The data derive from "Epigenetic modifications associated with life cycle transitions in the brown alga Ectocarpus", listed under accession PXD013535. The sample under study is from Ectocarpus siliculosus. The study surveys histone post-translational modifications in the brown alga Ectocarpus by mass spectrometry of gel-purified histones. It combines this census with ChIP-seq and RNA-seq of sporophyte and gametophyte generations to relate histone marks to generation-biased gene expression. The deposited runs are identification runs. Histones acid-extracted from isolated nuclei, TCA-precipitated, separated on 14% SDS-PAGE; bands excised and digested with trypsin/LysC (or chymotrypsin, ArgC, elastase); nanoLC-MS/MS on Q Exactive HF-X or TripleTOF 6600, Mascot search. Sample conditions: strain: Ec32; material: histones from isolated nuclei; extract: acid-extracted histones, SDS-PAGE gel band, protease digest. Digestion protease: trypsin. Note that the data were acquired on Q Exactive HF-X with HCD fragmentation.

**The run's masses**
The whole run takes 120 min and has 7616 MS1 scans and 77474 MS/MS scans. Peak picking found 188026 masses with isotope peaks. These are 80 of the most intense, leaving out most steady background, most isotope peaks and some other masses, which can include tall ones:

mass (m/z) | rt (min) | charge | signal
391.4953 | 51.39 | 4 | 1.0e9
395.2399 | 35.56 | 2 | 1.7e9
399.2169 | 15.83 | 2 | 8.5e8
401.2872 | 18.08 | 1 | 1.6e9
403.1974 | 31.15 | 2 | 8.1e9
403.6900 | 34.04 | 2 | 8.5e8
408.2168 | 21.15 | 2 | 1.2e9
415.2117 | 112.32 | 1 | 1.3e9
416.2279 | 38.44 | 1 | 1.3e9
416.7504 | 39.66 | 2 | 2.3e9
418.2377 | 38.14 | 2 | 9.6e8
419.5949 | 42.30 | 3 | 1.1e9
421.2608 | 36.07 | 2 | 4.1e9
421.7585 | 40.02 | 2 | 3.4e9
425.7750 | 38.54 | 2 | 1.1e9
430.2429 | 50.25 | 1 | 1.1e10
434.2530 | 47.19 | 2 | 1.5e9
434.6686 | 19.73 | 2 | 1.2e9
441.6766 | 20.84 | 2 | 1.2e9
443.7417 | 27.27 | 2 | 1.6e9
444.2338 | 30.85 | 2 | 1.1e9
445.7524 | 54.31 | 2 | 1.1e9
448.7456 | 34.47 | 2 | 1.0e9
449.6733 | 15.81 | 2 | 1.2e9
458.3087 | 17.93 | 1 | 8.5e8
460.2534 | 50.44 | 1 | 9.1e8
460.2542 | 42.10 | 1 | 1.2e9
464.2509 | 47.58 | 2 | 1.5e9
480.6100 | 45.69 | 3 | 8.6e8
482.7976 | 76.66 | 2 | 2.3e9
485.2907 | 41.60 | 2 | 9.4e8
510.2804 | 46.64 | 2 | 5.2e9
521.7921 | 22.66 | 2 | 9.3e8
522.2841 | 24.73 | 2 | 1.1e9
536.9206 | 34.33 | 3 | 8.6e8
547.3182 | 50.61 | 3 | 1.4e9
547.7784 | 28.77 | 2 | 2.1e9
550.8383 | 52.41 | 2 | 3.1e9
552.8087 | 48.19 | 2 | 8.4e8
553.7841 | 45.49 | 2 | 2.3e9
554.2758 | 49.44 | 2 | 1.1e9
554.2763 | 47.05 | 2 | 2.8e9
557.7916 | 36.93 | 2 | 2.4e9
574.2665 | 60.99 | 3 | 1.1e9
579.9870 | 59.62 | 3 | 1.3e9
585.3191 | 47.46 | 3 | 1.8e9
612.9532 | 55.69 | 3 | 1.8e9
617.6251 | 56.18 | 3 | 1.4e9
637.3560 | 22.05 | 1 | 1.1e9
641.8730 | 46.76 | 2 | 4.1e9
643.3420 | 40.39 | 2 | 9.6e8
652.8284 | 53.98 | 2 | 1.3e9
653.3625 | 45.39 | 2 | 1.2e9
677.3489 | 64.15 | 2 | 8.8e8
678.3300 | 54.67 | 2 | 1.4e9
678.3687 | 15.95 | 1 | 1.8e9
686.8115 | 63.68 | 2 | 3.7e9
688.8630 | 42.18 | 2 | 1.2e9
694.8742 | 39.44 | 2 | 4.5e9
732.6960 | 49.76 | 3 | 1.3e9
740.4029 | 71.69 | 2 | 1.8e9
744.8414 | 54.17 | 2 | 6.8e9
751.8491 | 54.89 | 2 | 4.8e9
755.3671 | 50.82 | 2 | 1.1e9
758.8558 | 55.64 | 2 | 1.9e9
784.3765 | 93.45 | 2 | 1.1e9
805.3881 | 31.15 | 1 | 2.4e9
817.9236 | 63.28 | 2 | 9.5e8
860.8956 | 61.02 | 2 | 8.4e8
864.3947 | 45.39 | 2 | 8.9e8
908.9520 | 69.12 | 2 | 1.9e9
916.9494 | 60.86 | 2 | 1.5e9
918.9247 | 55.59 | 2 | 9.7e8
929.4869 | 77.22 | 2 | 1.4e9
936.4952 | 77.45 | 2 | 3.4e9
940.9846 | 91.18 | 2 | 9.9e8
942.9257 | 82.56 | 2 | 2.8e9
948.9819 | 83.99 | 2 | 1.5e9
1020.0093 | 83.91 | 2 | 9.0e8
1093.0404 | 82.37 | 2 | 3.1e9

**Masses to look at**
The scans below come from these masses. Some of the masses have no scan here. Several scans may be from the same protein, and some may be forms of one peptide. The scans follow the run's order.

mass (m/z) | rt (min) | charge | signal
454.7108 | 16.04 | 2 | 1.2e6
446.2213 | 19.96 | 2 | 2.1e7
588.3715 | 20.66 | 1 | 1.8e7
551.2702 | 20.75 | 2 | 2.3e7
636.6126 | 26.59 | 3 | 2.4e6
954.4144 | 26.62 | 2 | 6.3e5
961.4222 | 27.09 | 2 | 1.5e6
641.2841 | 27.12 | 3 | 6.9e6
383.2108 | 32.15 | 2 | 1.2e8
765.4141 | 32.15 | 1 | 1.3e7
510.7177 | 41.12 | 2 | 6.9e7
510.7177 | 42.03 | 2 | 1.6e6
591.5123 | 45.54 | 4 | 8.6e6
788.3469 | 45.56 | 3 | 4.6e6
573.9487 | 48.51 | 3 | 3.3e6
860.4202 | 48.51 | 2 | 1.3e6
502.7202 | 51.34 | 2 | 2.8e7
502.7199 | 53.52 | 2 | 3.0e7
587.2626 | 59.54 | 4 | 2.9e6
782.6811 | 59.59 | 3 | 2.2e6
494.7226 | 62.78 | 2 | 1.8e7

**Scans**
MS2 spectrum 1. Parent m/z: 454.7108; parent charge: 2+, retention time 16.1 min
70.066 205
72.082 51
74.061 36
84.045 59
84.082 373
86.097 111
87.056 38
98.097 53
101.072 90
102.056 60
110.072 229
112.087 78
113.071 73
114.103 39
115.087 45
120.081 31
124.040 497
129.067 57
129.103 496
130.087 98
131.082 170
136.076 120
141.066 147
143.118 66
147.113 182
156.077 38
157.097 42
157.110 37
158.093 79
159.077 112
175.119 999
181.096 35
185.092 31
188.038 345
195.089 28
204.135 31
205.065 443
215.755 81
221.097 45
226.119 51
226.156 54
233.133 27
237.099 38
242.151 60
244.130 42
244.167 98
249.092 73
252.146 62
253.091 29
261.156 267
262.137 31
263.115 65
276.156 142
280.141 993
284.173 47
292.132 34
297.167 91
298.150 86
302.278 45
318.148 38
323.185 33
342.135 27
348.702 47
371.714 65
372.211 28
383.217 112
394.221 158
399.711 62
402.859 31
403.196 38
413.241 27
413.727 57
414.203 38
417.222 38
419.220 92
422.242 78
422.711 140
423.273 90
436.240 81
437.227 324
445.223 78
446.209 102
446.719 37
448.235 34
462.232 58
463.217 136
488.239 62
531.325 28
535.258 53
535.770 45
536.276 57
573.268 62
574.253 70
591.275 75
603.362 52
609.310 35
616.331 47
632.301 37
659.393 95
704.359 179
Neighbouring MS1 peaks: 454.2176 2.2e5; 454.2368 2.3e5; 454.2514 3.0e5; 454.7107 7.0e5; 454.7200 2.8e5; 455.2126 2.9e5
Assignments: 84.045 is imm Q-NH3, 84.082 is imm K-NH3, 86.097 is imm L/I, 87.056 is imm N, 101.072 is imm Q, 129.103 is y1-H2O, 130.087 is y1-NH3, 141.066 is b2-CH4SO, 147.113 is y1, 205.065 is b2, 244.130 is y2-NH3, 261.156 is y2, 318.148 is b3, 422.711 is precursor-CH4SO++, 446.209 is b4, 463.217 is y4, 573.268 is y5-H2O, 574.253 is y5-NH3, 591.275 is y5, 704.359 is y6
Best match: GM(+15.99)IQSN(+0.98)NK, strong / GM(+15.99)IQSNN(+0.98)K, very weak
Localization is not certain.

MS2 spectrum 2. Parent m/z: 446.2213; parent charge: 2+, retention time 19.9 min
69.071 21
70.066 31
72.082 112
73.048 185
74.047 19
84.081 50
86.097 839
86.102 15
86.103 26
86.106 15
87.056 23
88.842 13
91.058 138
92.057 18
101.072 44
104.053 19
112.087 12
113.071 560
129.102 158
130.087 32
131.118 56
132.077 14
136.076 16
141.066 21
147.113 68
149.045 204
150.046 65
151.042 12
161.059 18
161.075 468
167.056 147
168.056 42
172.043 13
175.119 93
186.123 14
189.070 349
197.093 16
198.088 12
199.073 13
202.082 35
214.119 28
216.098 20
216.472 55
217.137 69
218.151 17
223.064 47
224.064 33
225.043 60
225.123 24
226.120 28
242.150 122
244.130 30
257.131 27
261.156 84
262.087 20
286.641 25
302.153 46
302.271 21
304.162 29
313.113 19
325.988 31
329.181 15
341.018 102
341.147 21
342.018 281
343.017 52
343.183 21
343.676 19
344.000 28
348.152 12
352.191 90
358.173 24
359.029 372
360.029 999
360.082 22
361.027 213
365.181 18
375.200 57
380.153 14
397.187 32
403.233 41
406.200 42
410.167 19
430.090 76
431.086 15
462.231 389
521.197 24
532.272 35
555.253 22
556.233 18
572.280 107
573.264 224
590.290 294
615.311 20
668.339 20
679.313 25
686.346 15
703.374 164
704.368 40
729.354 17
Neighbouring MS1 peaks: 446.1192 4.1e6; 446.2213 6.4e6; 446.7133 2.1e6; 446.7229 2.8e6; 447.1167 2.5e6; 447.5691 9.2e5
Assignments: 84.081 is imm K-NH3, 86.097 is imm L/I, 87.056 is imm N, 101.072 is imm Q, 104.053 is imm M, 129.102 is y1-H2O, 130.087 is y1-NH3, 147.113 is y1, 161.075 is a2, 189.070 is b2, 244.130 is y2-NH3, 261.156 is y2, 286.641 is y5-H2O++, 302.153 is b3, 329.181 is internal IQS, 343.183 is y6-H2O++, 343.676 is y6-NH3++, 352.191 is y6++, 358.173 is y3-NH3, 375.200 is y3, 462.231 is y4, 572.280 is y5-H2O, 573.264 is y5-NH3, 590.290 is y5, 686.346 is y6-NH3, 703.374 is y6
Best match: GMIQSNNK, very strong

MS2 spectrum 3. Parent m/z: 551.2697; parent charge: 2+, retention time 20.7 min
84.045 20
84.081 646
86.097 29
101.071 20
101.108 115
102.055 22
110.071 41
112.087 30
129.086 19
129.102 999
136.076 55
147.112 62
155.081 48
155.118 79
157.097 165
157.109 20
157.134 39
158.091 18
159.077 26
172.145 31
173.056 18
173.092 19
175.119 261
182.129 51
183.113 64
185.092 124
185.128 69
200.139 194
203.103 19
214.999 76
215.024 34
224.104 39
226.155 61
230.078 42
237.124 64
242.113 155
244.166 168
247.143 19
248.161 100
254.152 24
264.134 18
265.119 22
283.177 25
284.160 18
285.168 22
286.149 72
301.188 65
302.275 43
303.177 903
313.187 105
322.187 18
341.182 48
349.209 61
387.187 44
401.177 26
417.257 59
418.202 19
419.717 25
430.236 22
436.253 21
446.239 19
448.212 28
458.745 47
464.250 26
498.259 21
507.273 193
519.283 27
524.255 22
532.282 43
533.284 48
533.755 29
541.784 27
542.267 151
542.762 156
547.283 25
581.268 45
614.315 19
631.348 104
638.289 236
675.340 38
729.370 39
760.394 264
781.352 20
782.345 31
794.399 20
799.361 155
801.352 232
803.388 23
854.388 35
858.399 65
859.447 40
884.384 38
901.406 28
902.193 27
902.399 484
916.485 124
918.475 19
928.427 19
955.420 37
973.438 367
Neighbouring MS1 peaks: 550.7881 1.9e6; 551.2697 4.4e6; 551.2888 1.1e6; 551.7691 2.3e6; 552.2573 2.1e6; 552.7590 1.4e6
Assignments: 84.045 is imm Q-NH3, 84.081 is imm K-NH3, 101.071 is imm Q, 101.108 is a1, 112.087 is imm R-NH3, 136.076 is imm Y, 155.081 is internal AT-H2O, 157.109 is y1-H2O, 158.091 is y1-NH3, 172.145 is a2, 173.092 is internal AT, 175.119 is y1, 182.129 is b2-H2O, 183.113 is b2-NH3, 200.139 is b2, 237.124 is internal TY-CO, 265.119 is internal TY, 283.177 is b3-H2O, 284.160 is b3-NH3, 285.168 is y2-H2O, 286.149 is y2-NH3, 301.188 is b3, 303.177 is y2, 401.177 is y6++, 418.202 is y3, 436.253 is a4, 446.239 is b4-H2O, 464.250 is b4, 542.267 is precursor-H2O++, 542.762 is precursor-NH3++, 581.268 is y4, 638.289 is y5, 781.352 is b7-H2O, 799.361 is b7, 801.352 is y6, 884.384 is y7-H2O, 902.399 is y7, 955.420 is y8-H2O, 973.438 is y8
Best match: KATYGYDQR, very strong
Probable second peptide in the scan: DGGAQQVDSAR [z=2] - 173.056 is b2, 230.078 is b3, 448.212 is y4, 547.283 is y5, 675.340 is y6

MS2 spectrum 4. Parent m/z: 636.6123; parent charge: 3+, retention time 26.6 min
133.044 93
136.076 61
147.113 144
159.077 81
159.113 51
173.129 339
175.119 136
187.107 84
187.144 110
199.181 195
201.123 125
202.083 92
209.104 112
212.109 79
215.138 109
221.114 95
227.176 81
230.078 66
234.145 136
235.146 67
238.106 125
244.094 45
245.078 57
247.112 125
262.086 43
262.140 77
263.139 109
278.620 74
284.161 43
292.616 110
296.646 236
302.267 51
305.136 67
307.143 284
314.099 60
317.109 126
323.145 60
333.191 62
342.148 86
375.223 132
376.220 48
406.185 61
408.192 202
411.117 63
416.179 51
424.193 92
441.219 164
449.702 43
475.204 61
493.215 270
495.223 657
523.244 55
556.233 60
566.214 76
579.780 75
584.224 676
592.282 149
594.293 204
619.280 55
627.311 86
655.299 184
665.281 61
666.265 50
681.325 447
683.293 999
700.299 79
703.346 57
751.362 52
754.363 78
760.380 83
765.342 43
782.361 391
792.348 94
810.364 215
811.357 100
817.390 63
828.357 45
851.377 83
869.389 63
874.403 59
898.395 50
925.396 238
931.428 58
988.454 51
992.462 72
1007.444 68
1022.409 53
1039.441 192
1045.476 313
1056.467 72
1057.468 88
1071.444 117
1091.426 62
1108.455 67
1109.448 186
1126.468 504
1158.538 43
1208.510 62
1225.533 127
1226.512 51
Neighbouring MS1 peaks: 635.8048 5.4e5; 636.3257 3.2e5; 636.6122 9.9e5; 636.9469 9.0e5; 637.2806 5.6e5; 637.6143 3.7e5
Assignments: 133.044 is imm C(cam), 147.113 is y1, 159.113 is internal VS-CO, 187.107 is internal VS, 202.083 is internal SN, 209.104 is b2, 230.078 is internal ND, 245.078 is internal DE, 262.086 is internal TC(+57.02), 292.616 is b5++, 305.136 is b3-H2O, 307.143 is y2, 317.109 is internal SND, 323.145 is b3, 342.148 is b6++, 406.185 is b4-H2O, 408.192 is y3, 416.179 is internal VSND, 424.193 is b4, 495.223 is y4, 556.233 is a5, 566.214 is b5-H2O, 584.224 is b5, 594.293 is y5, 655.299 is a6, 665.281 is b6-H2O, 666.265 is b6-NH3, 681.325 is y6, 683.293 is b6, 754.363 is a7, 765.342 is b7-NH3, 782.361 is b7, 792.348 is y7-H2O, 810.364 is y7, 851.377 is b8-H2O, 869.389 is b8, 925.396 is y8, 1022.409 is y9-NH3, 1039.441 is y9, 1108.455 is y10-H2O, 1109.448 is y10-NH3, 1126.468 is y10, 1208.510 is y11-NH3, 1225.533 is y11
Best match: HANTC(+57.02)VVSNDESVSTC(+57.02)K, very strong
Probable second peptide in the scan: ITSAM(+15.99)EM(+15.99)VAASK [z=2] - 215.138 is b2, 234.145 is y2, 376.220 is y4, 751.362 is y7, 898.395 is y8, 1056.467 is y10

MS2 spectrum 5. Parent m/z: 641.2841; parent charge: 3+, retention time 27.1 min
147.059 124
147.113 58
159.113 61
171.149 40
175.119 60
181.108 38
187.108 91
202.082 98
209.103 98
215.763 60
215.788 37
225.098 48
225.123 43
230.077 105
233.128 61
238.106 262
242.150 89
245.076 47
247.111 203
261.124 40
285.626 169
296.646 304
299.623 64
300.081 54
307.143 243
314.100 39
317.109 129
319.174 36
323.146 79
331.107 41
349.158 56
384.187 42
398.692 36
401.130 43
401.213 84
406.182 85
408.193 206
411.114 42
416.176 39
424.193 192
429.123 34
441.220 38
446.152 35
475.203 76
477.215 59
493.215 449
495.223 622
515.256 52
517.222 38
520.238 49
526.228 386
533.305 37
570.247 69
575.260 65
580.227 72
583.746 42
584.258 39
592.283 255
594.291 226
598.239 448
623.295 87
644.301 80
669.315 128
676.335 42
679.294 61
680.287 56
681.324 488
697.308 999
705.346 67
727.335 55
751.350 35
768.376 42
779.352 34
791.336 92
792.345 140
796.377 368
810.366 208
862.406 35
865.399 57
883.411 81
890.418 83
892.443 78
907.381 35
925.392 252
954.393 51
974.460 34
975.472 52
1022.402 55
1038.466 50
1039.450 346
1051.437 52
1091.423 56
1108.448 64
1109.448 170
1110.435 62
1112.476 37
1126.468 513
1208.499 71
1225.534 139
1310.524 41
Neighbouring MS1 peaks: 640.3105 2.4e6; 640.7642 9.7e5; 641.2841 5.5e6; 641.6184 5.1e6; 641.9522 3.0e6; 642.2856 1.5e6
Against scan 4, the neutral mass is about 14.02 Da heavier. Recurring here: scan 4's y3, y4, y5, y6, y7, y8, y10 and y11. Moved by the same mass, divided by the ion's charge: that scan's b5 to 598.239, b5++ to 299.623, b6 to 697.308, b6++ to 349.158, b7 to 796.377.
Assignments: 147.113 is y1, 159.113 is internal VS-CO, 181.108 is a2, 187.108 is internal VS, 202.082 is internal SN, 209.103 is b2, 230.077 is internal ND, 245.076 is internal DE, 299.623 is b5++, 307.143 is y2, 317.109 is internal SND, 323.146 is b3, 349.158 is b6++, 398.692 is b7++, 406.182 is b4-H2O, 408.193 is y3, 416.176 is internal VSND, 424.193 is b4, 446.152 is internal SNDE, 477.215 is y4-H2O, 495.223 is y4, 570.247 is a5, 580.227 is b5-H2O, 594.291 is y5, 598.239 is b5, 669.315 is a6, 679.294 is b6-H2O, 680.287 is b6-NH3, 681.324 is y6, 697.308 is b6, 779.352 is b7-NH3, 796.377 is b7, 810.366 is y7, 865.399 is b8-H2O, 883.411 is b8, 907.381 is y8-H2O, 925.392 is y8, 1022.402 is y9-NH3, 1108.448 is y10-H2O, 1109.448 is y10-NH3, 1112.476 is b10, 1126.468 is y10, 1208.499 is y11-NH3, 1225.534 is y11
Best match: HANTC(+71.04)VVSNDESVSTC(+57.02)K, strong

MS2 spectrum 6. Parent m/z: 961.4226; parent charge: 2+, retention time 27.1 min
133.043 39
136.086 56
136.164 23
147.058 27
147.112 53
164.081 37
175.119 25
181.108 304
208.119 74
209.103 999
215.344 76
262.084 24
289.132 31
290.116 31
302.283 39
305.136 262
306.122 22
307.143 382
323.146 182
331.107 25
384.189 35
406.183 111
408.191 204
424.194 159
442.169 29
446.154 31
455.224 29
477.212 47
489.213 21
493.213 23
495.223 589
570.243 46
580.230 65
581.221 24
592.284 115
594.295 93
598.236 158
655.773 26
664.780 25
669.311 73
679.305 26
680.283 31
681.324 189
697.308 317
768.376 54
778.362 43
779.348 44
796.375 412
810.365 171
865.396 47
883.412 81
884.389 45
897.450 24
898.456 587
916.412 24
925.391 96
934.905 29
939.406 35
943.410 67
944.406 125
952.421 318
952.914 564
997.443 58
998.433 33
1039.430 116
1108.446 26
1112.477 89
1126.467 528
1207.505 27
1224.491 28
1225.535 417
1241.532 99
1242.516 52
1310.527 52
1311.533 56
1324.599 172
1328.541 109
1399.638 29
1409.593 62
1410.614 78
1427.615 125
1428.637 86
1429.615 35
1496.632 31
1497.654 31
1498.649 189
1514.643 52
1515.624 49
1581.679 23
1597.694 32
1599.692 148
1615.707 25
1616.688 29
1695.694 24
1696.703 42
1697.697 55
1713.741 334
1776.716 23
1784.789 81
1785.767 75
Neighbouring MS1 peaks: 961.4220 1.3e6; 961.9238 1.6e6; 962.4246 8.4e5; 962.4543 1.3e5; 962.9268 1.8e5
Same neutral mass as scan 5, at another charge and at about the same time. The peaks in common include that scan's y3, y4, y5, y6, y7, y8, y10 and y11.
Assignments: 133.043 is imm C(cam), 147.112 is y1, 181.108 is a2, 209.103 is b2, 262.084 is internal TC(+57.02), 289.132 is y2-H2O, 290.116 is y2-NH3, 305.136 is b3-H2O, 306.122 is b3-NH3, 307.143 is y2, 323.146 is b3, 406.183 is b4-H2O, 408.191 is y3, 424.194 is b4, 446.154 is internal SNDE, 477.212 is y4-H2O, 489.213 is internal NTC(+71.04)V, 495.223 is y4, 570.243 is a5, 580.230 is b5-H2O, 594.295 is y5, 598.236 is b5, 655.773 is b12-H2O++, 664.780 is b12++, 669.311 is a6, 680.283 is b6-NH3, 681.324 is y6, 697.308 is b6, 768.376 is a7, 778.362 is b7-H2O, 779.348 is b7-NH3, 796.375 is b7, 810.365 is y7, 865.396 is b8-H2O, 883.412 is b8, 925.391 is y8, 952.421 is precursor-H2O++, 952.914 is precursor-NH3++, 997.443 is b9, 1039.430 is y9, 1108.446 is y10-H2O, 1112.477 is b10, 1126.467 is y10, 1224.491 is b11-NH3, 1225.535 is y11, 1241.532 is b11, 1311.533 is b12-NH3, 1324.599 is y12, 1328.541 is b12, 1427.615 is b13, 1496.632 is b14-H2O, 1498.649 is y13, 1514.643 is b14, 1581.679 is y14-H2O, 1597.694 is b15-H2O, 1599.692 is y14, 1615.707 is b15, 1696.703 is y15-NH3, 1697.697 is y15-NH3 isotope, 1713.741 is y15, 1784.789 is y16
Best match: HANTC(+71.04)VVSNDESVSTC(+57.02)K, strong

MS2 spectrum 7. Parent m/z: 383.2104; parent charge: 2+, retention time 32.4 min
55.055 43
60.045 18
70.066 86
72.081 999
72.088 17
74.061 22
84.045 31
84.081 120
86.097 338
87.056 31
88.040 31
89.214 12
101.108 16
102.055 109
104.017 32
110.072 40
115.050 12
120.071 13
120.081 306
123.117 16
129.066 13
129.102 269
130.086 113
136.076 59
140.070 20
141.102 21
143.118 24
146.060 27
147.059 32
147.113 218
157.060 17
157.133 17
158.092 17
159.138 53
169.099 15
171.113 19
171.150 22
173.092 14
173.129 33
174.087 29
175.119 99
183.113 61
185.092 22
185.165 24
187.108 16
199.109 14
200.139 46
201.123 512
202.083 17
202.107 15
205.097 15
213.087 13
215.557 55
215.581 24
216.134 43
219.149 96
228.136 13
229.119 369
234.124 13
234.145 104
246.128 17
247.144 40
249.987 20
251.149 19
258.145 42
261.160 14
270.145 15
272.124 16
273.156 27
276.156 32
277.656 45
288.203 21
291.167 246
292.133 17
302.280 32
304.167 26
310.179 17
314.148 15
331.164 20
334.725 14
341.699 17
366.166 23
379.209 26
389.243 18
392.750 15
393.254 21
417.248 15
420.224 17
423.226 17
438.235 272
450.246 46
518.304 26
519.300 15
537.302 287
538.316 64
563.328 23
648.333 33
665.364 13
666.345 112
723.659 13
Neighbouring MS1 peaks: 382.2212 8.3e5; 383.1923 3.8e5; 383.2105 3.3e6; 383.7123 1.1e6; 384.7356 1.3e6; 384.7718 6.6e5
Assignments: 60.045 is imm S, 72.081 is imm V, 84.045 is imm E-H2O, 84.081 is imm K-NH3, 101.108 is imm K, 102.055 is imm E, 120.081 is imm F, 129.102 is y1-H2O, 130.086 is y1-NH3, 147.113 is y1, 201.123 is a2, 205.097 is internal FG, 216.134 is y2-H2O, 219.149 is internal VF-CO, 229.119 is b2, 234.145 is y2, 247.144 is internal VF, 273.156 is y3-H2O, 291.167 is y3, 304.167 is internal VFG, 310.179 is b3-H2O, 420.224 is y4-H2O, 438.235 is y4, 537.302 is y5, 648.333 is y6-H2O, 666.345 is y6
Best match: VEVFGSK, very strong

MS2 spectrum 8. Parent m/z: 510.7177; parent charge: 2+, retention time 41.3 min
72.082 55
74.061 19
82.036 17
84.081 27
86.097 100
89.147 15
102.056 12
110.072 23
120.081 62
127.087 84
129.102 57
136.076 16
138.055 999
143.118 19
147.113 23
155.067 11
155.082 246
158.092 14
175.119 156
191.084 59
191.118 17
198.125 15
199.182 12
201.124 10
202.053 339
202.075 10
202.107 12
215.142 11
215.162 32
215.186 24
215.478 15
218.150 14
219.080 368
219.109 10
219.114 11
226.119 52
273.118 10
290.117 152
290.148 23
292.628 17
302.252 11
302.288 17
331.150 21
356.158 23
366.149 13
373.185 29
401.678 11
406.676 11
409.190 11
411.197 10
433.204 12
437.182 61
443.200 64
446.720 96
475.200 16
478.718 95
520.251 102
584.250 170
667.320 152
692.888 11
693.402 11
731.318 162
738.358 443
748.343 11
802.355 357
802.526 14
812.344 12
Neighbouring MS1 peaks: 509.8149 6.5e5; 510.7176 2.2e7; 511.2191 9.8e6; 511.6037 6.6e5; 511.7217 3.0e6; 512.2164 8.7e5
Assignments: 120.081 is imm F, 155.082 is b2-CH4SO, 158.092 is y1-NH3, 175.119 is y1, 191.084 is a2, 219.080 is b2, 226.119 is b3-CH4SO, 273.118 is y2-NH3, 290.117 is b3, 290.148 is y2, 292.628 is y4++, 366.149 is internal M(+15.99)AF, 373.185 is y3-CH4SO, 401.678 is y6++, 409.190 is a4, 437.182 is b4, 443.200 is y7-CH4SO++, 475.200 is y7++, 478.718 is precursor-CH4SO++, 520.251 is y4-CH4SO, 584.250 is b5, 667.320 is y5-CH4SO, 731.318 is y5, 738.358 is y6-CH4SO, 802.355 is y6
Best match: AM(+15.99)AFFM(+15.99)DR, very strong

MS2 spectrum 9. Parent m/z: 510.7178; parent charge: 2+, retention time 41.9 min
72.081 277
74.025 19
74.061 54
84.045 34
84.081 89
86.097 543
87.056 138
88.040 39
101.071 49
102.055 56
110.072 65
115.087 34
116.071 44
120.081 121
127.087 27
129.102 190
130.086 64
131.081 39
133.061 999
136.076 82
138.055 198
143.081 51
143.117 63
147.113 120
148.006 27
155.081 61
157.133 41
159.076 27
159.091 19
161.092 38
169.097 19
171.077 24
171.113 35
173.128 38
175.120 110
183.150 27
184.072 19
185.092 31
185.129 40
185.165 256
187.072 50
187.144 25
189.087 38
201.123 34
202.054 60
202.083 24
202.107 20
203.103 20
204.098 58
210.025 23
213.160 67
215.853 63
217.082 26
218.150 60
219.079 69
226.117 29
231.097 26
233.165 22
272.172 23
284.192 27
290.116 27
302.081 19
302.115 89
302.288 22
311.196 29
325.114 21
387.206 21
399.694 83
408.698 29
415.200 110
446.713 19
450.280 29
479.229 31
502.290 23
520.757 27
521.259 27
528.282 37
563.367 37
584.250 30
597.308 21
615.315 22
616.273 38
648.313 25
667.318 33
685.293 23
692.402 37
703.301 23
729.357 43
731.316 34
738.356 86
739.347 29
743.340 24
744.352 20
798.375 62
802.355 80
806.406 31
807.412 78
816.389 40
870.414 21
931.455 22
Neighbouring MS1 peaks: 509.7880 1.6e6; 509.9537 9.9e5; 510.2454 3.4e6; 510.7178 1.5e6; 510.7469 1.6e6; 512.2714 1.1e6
The same precursor as scan 8. The peaks in common include that scan's b2, b3, b5, y1, y5 and y6.
Assignments: 88.040 is imm D, 120.081 is imm F, 155.081 is b2-CH4SO, 175.120 is y1, 219.079 is b2, 226.117 is b3-CH4SO, 290.116 is b3, 584.250 is b5, 667.318 is y5-CH4SO, 731.316 is y5, 738.356 is y6-CH4SO, 802.355 is y6
Best match: AM(+15.99)AFFM(+15.99)DR, strong

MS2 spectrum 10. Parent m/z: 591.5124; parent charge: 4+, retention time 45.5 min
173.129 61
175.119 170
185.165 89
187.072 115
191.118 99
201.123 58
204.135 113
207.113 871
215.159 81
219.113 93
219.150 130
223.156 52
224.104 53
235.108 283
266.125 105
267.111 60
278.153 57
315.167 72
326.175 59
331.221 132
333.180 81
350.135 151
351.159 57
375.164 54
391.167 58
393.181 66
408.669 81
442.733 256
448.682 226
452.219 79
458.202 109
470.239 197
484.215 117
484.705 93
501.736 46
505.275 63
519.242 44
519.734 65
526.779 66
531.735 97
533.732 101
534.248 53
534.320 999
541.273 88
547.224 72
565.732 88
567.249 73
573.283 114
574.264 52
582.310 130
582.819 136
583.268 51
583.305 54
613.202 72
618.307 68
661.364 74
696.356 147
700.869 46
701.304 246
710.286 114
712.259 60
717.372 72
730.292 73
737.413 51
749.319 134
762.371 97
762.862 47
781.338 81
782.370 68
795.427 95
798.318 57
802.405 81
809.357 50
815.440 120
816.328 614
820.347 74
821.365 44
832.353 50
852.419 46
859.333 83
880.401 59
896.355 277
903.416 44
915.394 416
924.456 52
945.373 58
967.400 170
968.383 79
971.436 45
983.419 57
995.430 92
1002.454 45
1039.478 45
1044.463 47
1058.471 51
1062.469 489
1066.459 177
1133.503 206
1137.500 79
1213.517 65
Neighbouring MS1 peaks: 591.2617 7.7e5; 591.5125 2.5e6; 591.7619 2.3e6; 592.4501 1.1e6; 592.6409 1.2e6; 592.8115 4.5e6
Assignments: 204.135 is y2, 207.113 is a2, 235.108 is b2, 315.167 is y3-H2O, 333.180 is y3, 350.135 is b3, 351.159 is y6++, 408.669 is y7++, 452.219 is y4-H2O, 458.202 is y8++, 470.239 is y4, 531.735 is y9++, 541.273 is y5, 565.732 is b9++, 567.249 is y10++, 701.304 is y6, 798.318 is y7-H2O, 816.328 is y7, 915.394 is y8, 971.436 is y16++, 983.419 is b8, 1044.463 is y9-H2O, 1062.469 is y9, 1066.459 is b9-CH4SO, 1133.503 is y10
Best match: YADAYRNEM(+15.99)VAFVDC(+57.02)AHEGK with an M+1 precursor, very strong

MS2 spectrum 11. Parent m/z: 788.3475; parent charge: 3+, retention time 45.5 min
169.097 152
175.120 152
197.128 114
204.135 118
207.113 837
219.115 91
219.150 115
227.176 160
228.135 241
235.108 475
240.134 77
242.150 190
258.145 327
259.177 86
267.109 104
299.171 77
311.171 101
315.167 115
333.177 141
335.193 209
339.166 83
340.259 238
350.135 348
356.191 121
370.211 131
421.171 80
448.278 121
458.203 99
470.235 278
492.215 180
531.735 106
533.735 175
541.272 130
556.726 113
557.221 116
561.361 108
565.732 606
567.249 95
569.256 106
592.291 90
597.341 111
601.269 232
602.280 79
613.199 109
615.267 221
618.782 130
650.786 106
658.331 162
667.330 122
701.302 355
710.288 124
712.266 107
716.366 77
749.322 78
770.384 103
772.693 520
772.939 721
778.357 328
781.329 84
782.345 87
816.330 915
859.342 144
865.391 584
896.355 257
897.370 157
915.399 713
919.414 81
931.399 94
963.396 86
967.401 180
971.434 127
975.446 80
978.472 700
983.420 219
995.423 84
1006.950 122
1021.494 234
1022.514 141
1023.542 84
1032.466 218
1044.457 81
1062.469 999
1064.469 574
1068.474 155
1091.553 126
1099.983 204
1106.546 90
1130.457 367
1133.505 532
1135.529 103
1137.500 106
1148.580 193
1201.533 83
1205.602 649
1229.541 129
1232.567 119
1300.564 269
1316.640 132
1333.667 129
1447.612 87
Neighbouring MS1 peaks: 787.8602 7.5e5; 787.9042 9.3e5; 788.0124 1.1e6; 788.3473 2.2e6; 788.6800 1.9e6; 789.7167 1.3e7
Assignments: 204.135 is y2, 207.113 is a2, 219.115 is internal AF, 235.108 is b2, 267.109 is internal HE, 315.167 is y3-H2O, 333.177 is y3, 350.135 is b3, 421.171 is b4, 458.203 is y8++, 470.235 is y4, 492.215 is b8++, 531.735 is y9++, 541.272 is y5, 556.726 is b9-H2O++, 557.221 is b9-NH3++, 565.732 is b9++, 615.267 is b10++, 650.786 is b11++, 701.302 is y6, 816.330 is y7, 915.399 is y8, 971.434 is y16++, 983.420 is b8, 1006.950 is y17++, 1032.466 is y18-CH4SO++, 1044.457 is y9-H2O, 1062.469 is y9, 1064.469 is y18++, 1099.983 is y19++, 1130.457 is b9, 1133.505 is y10, 1232.567 is y11, 1300.564 is b11
Best match: YADAYRNEM(+15.99)VAFVDC(+57.02)AHEGK with an M+1 precursor, very strong

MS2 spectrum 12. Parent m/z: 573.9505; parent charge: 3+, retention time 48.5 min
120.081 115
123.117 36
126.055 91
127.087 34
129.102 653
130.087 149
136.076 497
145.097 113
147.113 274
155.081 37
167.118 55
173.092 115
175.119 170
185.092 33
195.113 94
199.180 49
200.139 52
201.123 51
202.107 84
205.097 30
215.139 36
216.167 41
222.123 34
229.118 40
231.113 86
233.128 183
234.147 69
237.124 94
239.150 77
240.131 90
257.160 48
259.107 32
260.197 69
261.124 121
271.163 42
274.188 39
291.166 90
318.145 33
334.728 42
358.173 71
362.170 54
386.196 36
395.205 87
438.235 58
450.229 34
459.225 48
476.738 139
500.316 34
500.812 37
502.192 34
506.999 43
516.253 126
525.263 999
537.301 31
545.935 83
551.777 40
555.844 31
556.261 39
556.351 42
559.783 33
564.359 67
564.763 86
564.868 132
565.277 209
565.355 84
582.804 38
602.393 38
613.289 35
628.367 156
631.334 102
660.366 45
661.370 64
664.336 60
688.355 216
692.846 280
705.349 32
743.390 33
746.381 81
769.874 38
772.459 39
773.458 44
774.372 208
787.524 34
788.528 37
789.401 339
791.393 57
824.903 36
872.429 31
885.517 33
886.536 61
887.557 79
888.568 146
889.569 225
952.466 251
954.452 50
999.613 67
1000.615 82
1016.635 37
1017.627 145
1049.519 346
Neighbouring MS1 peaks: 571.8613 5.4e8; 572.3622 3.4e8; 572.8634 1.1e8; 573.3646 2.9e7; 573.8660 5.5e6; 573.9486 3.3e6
Compared with scan 7, the neutral mass is about 954.42 Da heavier. Recurring here: that scan's y1, y2, y3, y4 and y5.
Assignments: 120.081 is imm F, 129.102 is y1-H2O, 130.087 is y1-NH3, 136.076 is imm Y, 145.097 is a2, 147.113 is y1, 155.081 is b2-H2O, 173.092 is b2, 234.147 is y2, 291.166 is y3, 318.145 is b3-H2O, 438.235 is y4, 537.301 is y5, 582.804 is y10++, 664.336 is y11++, 692.846 is y12++, 774.372 is y13++, 824.903 is y14++
Best match: ATYGYDQRVEVFGSK, very strong

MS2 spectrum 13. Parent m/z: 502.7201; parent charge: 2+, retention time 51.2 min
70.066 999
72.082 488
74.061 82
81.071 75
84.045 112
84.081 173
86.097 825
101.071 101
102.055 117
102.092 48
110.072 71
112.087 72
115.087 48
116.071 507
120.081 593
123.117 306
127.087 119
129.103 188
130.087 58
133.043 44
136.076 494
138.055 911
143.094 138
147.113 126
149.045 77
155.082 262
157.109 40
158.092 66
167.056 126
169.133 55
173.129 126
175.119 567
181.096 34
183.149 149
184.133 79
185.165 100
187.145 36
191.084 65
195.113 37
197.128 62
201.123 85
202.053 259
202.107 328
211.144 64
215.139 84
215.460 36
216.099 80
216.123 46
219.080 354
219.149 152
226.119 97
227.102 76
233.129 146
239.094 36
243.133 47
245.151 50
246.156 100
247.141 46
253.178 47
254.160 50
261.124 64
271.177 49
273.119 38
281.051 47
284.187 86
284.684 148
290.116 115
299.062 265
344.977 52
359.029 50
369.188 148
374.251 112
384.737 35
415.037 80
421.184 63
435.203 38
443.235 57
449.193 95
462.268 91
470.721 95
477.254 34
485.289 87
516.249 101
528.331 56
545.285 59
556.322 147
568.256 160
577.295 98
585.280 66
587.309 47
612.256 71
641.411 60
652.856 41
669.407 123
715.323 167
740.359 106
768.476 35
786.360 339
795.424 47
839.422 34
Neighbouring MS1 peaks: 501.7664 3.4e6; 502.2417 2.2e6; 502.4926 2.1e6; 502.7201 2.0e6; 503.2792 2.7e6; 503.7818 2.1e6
Relative to scan 8, this peptide measures about 16.00 Da lighter. The peaks in common include that scan's b2, b3 and y1. Moved by the same mass: that scan's y5 to 715.323, y6 to 786.360.
Assignments: 112.087 is imm R-NH3, 120.081 is imm F, 155.082 is b2-CH4SO, 157.109 is y1-H2O, 158.092 is y1-NH3, 175.119 is y1, 191.084 is a2, 219.080 is b2, 226.119 is b3-CH4SO, 273.119 is y2-NH3, 290.116 is b3, 421.184 is y3, 470.721 is precursor-CH4SO++, 568.256 is y4, 715.323 is y5, 786.360 is y6
Best match: AM(+15.99)AFFMDR, very strong
Probable second peptide in the scan: RASGALLVYDVTSR [z=3] - 443.235 is b5, 462.268 is y4, 556.322 is b6, 577.295 is y5, 669.407 is b7, 740.359 is y6, 768.476 is b8, 839.422 is y7

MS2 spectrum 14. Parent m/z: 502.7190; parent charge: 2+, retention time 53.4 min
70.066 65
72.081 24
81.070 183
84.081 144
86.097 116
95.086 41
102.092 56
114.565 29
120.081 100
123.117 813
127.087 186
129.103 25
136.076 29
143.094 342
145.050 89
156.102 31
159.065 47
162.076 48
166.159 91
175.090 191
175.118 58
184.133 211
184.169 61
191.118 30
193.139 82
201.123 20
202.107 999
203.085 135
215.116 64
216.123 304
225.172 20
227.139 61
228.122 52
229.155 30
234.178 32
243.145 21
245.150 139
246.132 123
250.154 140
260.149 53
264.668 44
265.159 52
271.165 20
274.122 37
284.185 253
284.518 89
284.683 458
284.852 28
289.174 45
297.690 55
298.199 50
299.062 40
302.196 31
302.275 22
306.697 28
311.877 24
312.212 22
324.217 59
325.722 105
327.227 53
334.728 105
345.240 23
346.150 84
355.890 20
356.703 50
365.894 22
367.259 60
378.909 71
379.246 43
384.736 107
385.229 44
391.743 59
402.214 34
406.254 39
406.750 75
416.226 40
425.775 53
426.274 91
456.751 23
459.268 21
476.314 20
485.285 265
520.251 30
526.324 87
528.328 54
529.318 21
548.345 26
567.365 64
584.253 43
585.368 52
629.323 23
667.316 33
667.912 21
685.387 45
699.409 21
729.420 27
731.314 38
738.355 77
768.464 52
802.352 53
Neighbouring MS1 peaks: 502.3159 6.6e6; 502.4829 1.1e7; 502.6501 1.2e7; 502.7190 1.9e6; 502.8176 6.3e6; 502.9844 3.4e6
Compared with scan 8, this peptide measures about 16.00 Da lighter. Shared peaks include scan 8's y1, y5 and y6. Moved by the same mass: that scan's b2 to 203.085, b3 to 274.122.
Assignments: 120.081 is imm F, 175.090 is a2, 175.118 is y1, 203.085 is b2, 274.122 is b3, 520.251 is y4-CH4SO, 584.253 is y4, 667.316 is y5-CH4SO, 731.314 is y5, 738.355 is y6-CH4SO, 802.352 is y6
Best match: AMAFFM(+15.99)DR, strong

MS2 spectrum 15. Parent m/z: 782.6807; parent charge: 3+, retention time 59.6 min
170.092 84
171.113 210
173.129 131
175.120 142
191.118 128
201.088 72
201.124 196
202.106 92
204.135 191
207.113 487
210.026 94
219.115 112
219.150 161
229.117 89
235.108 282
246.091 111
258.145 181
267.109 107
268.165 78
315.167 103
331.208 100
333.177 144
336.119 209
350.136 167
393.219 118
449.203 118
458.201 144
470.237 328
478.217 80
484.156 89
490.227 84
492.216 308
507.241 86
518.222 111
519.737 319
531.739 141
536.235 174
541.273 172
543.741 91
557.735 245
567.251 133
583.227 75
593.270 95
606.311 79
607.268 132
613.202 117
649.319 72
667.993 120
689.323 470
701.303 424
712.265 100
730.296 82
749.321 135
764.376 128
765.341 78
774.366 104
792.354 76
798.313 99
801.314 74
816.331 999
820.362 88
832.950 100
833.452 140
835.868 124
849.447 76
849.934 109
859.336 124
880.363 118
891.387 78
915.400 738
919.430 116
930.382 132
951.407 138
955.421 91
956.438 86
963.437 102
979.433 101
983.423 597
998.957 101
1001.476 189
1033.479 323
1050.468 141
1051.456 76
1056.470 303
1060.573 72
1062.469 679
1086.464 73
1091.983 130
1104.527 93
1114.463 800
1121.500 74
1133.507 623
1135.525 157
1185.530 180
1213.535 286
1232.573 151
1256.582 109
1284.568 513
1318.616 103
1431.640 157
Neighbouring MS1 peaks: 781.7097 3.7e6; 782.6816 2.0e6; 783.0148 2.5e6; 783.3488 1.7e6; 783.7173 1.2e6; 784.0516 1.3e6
Assignments: 171.113 is internal VA, 191.118 is internal AF-CO, 204.135 is y2, 207.113 is a2, 219.115 is internal AF, 235.108 is b2, 267.109 is internal HE, 315.167 is y3-H2O, 333.177 is y3, 350.136 is b3, 449.203 is y8-H2O++, 458.201 is y8++, 470.237 is y4, 492.216 is b8++, 531.739 is y9++, 541.273 is y5, 557.735 is b9++, 567.251 is y10++, 607.268 is b10++, 701.303 is y6, 816.331 is y7, 915.400 is y8, 930.382 is b16-NH3++, 963.437 is y16++, 983.423 is b8, 998.957 is y17++, 1056.470 is y18++, 1062.469 is y9, 1086.464 is a9, 1091.983 is y19++, 1114.463 is b9, 1133.507 is y10, 1185.530 is a10, 1213.535 is b10, 1232.573 is y11, 1256.582 is a11, 1284.568 is b11, 1431.640 is b12
Best match: YADAYRNEMVAFVDC(+57.02)AHEGK, very strong

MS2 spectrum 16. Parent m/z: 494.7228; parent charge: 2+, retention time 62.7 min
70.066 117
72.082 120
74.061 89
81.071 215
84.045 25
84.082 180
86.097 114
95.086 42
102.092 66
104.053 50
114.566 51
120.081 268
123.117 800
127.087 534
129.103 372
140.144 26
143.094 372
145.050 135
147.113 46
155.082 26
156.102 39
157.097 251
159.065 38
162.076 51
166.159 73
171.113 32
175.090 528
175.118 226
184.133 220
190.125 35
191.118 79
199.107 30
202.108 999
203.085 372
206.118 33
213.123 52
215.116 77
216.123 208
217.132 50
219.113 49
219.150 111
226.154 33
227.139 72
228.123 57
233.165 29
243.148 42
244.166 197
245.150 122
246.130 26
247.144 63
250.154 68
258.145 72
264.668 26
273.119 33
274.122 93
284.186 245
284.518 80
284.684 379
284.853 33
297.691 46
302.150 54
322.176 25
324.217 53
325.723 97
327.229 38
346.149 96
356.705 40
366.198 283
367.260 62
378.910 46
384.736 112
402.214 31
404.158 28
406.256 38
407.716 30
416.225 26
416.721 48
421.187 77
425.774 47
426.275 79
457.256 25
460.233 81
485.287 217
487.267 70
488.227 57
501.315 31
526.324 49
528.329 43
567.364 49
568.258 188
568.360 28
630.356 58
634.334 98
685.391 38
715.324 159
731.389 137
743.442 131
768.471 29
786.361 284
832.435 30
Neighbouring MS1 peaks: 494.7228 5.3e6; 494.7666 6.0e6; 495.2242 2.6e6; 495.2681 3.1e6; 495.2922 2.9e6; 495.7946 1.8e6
Against scan 14, the neutral mass is about 15.99 Da lighter. Shared peaks include scan 14's b2, b3 and y1. Moved by the same mass: that scan's y5 to 715.324, y6 to 786.361.
Assignments: 104.053 is imm M, 120.081 is imm F, 175.090 is a2, 175.118 is y1, 203.085 is b2, 246.130 is a3, 273.119 is y2-NH3, 274.122 is b3, 404.158 is y3-NH3, 421.187 is b4, 568.258 is b5, 715.324 is y5, 786.361 is y6
Best match: AMAFFMDR, very strong

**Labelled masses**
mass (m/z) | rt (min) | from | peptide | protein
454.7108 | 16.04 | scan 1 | GM(+15.99)IQSN(+0.98)NK (site uncertain) | Inositol 2-dehydrogenase (D8LIK6)
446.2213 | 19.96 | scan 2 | GMIQSNNK | Inositol 2-dehydrogenase (D8LIK6)
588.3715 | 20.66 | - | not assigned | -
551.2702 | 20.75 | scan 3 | KATYGYDQR | Inositol 2-dehydrogenase (D8LIK6)
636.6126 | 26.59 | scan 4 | HANTC(+57.02)VVSNDESVSTC(+57.02)K | Inositol 2-dehydrogenase (D8LIK6)
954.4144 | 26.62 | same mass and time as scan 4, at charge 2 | HANTC(+57.02)VVSNDESVSTC(+57.02)K | Inositol 2-dehydrogenase (D8LIK6)
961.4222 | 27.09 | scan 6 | HANTC(+71.04)VVSNDESVSTC(+57.02)K | Inositol 2-dehydrogenase (D8LIK6)
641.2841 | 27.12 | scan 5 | HANTC(+71.04)VVSNDESVSTC(+57.02)K | Inositol 2-dehydrogenase (D8LIK6)
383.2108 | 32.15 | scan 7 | VEVFGSK | Inositol 2-dehydrogenase (D8LIK6)
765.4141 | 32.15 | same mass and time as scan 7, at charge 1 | VEVFGSK | Inositol 2-dehydrogenase (D8LIK6)
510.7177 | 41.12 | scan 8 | AM(+15.99)AFFM(+15.99)DR | Inositol 2-dehydrogenase (D8LIK6)
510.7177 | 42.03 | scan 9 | AM(+15.99)AFFM(+15.99)DR | Inositol 2-dehydrogenase (D8LIK6)
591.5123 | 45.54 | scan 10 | YADAYRNEM(+15.99)VAFVDC(+57.02)AHEGK with an M+1 precursor | Inositol 2-dehydrogenase (D8LIK6)
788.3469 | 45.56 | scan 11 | YADAYRNEM(+15.99)VAFVDC(+57.02)AHEGK with an M+1 precursor | Inositol 2-dehydrogenase (D8LIK6)
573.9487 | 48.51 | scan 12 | ATYGYDQRVEVFGSK | Inositol 2-dehydrogenase (D8LIK6)
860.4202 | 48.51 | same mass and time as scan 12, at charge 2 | ATYGYDQRVEVFGSK | Inositol 2-dehydrogenase (D8LIK6)
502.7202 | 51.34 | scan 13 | AM(+15.99)AFFMDR | Inositol 2-dehydrogenase (D8LIK6)
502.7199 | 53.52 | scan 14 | AMAFFM(+15.99)DR | Inositol 2-dehydrogenase (D8LIK6)
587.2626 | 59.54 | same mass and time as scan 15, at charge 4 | YADAYRNEMVAFVDC(+57.02)AHEGK | Inositol 2-dehydrogenase (D8LIK6)
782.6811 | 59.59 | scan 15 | YADAYRNEMVAFVDC(+57.02)AHEGK | Inositol 2-dehydrogenase (D8LIK6)
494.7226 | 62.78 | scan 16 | AMAFFMDR | Inositol 2-dehydrogenase (D8LIK6)

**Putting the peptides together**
- Scans 1, 2, 3, 4, 5, 6, 7, 8, 9, 10, 11, 12, 13, 14, 15 and 16: 7 peptides of Inositol 2-dehydrogenase (Esi_0022_0162, D8LIK6). These scans cover residues 234-302 of its 337 residues.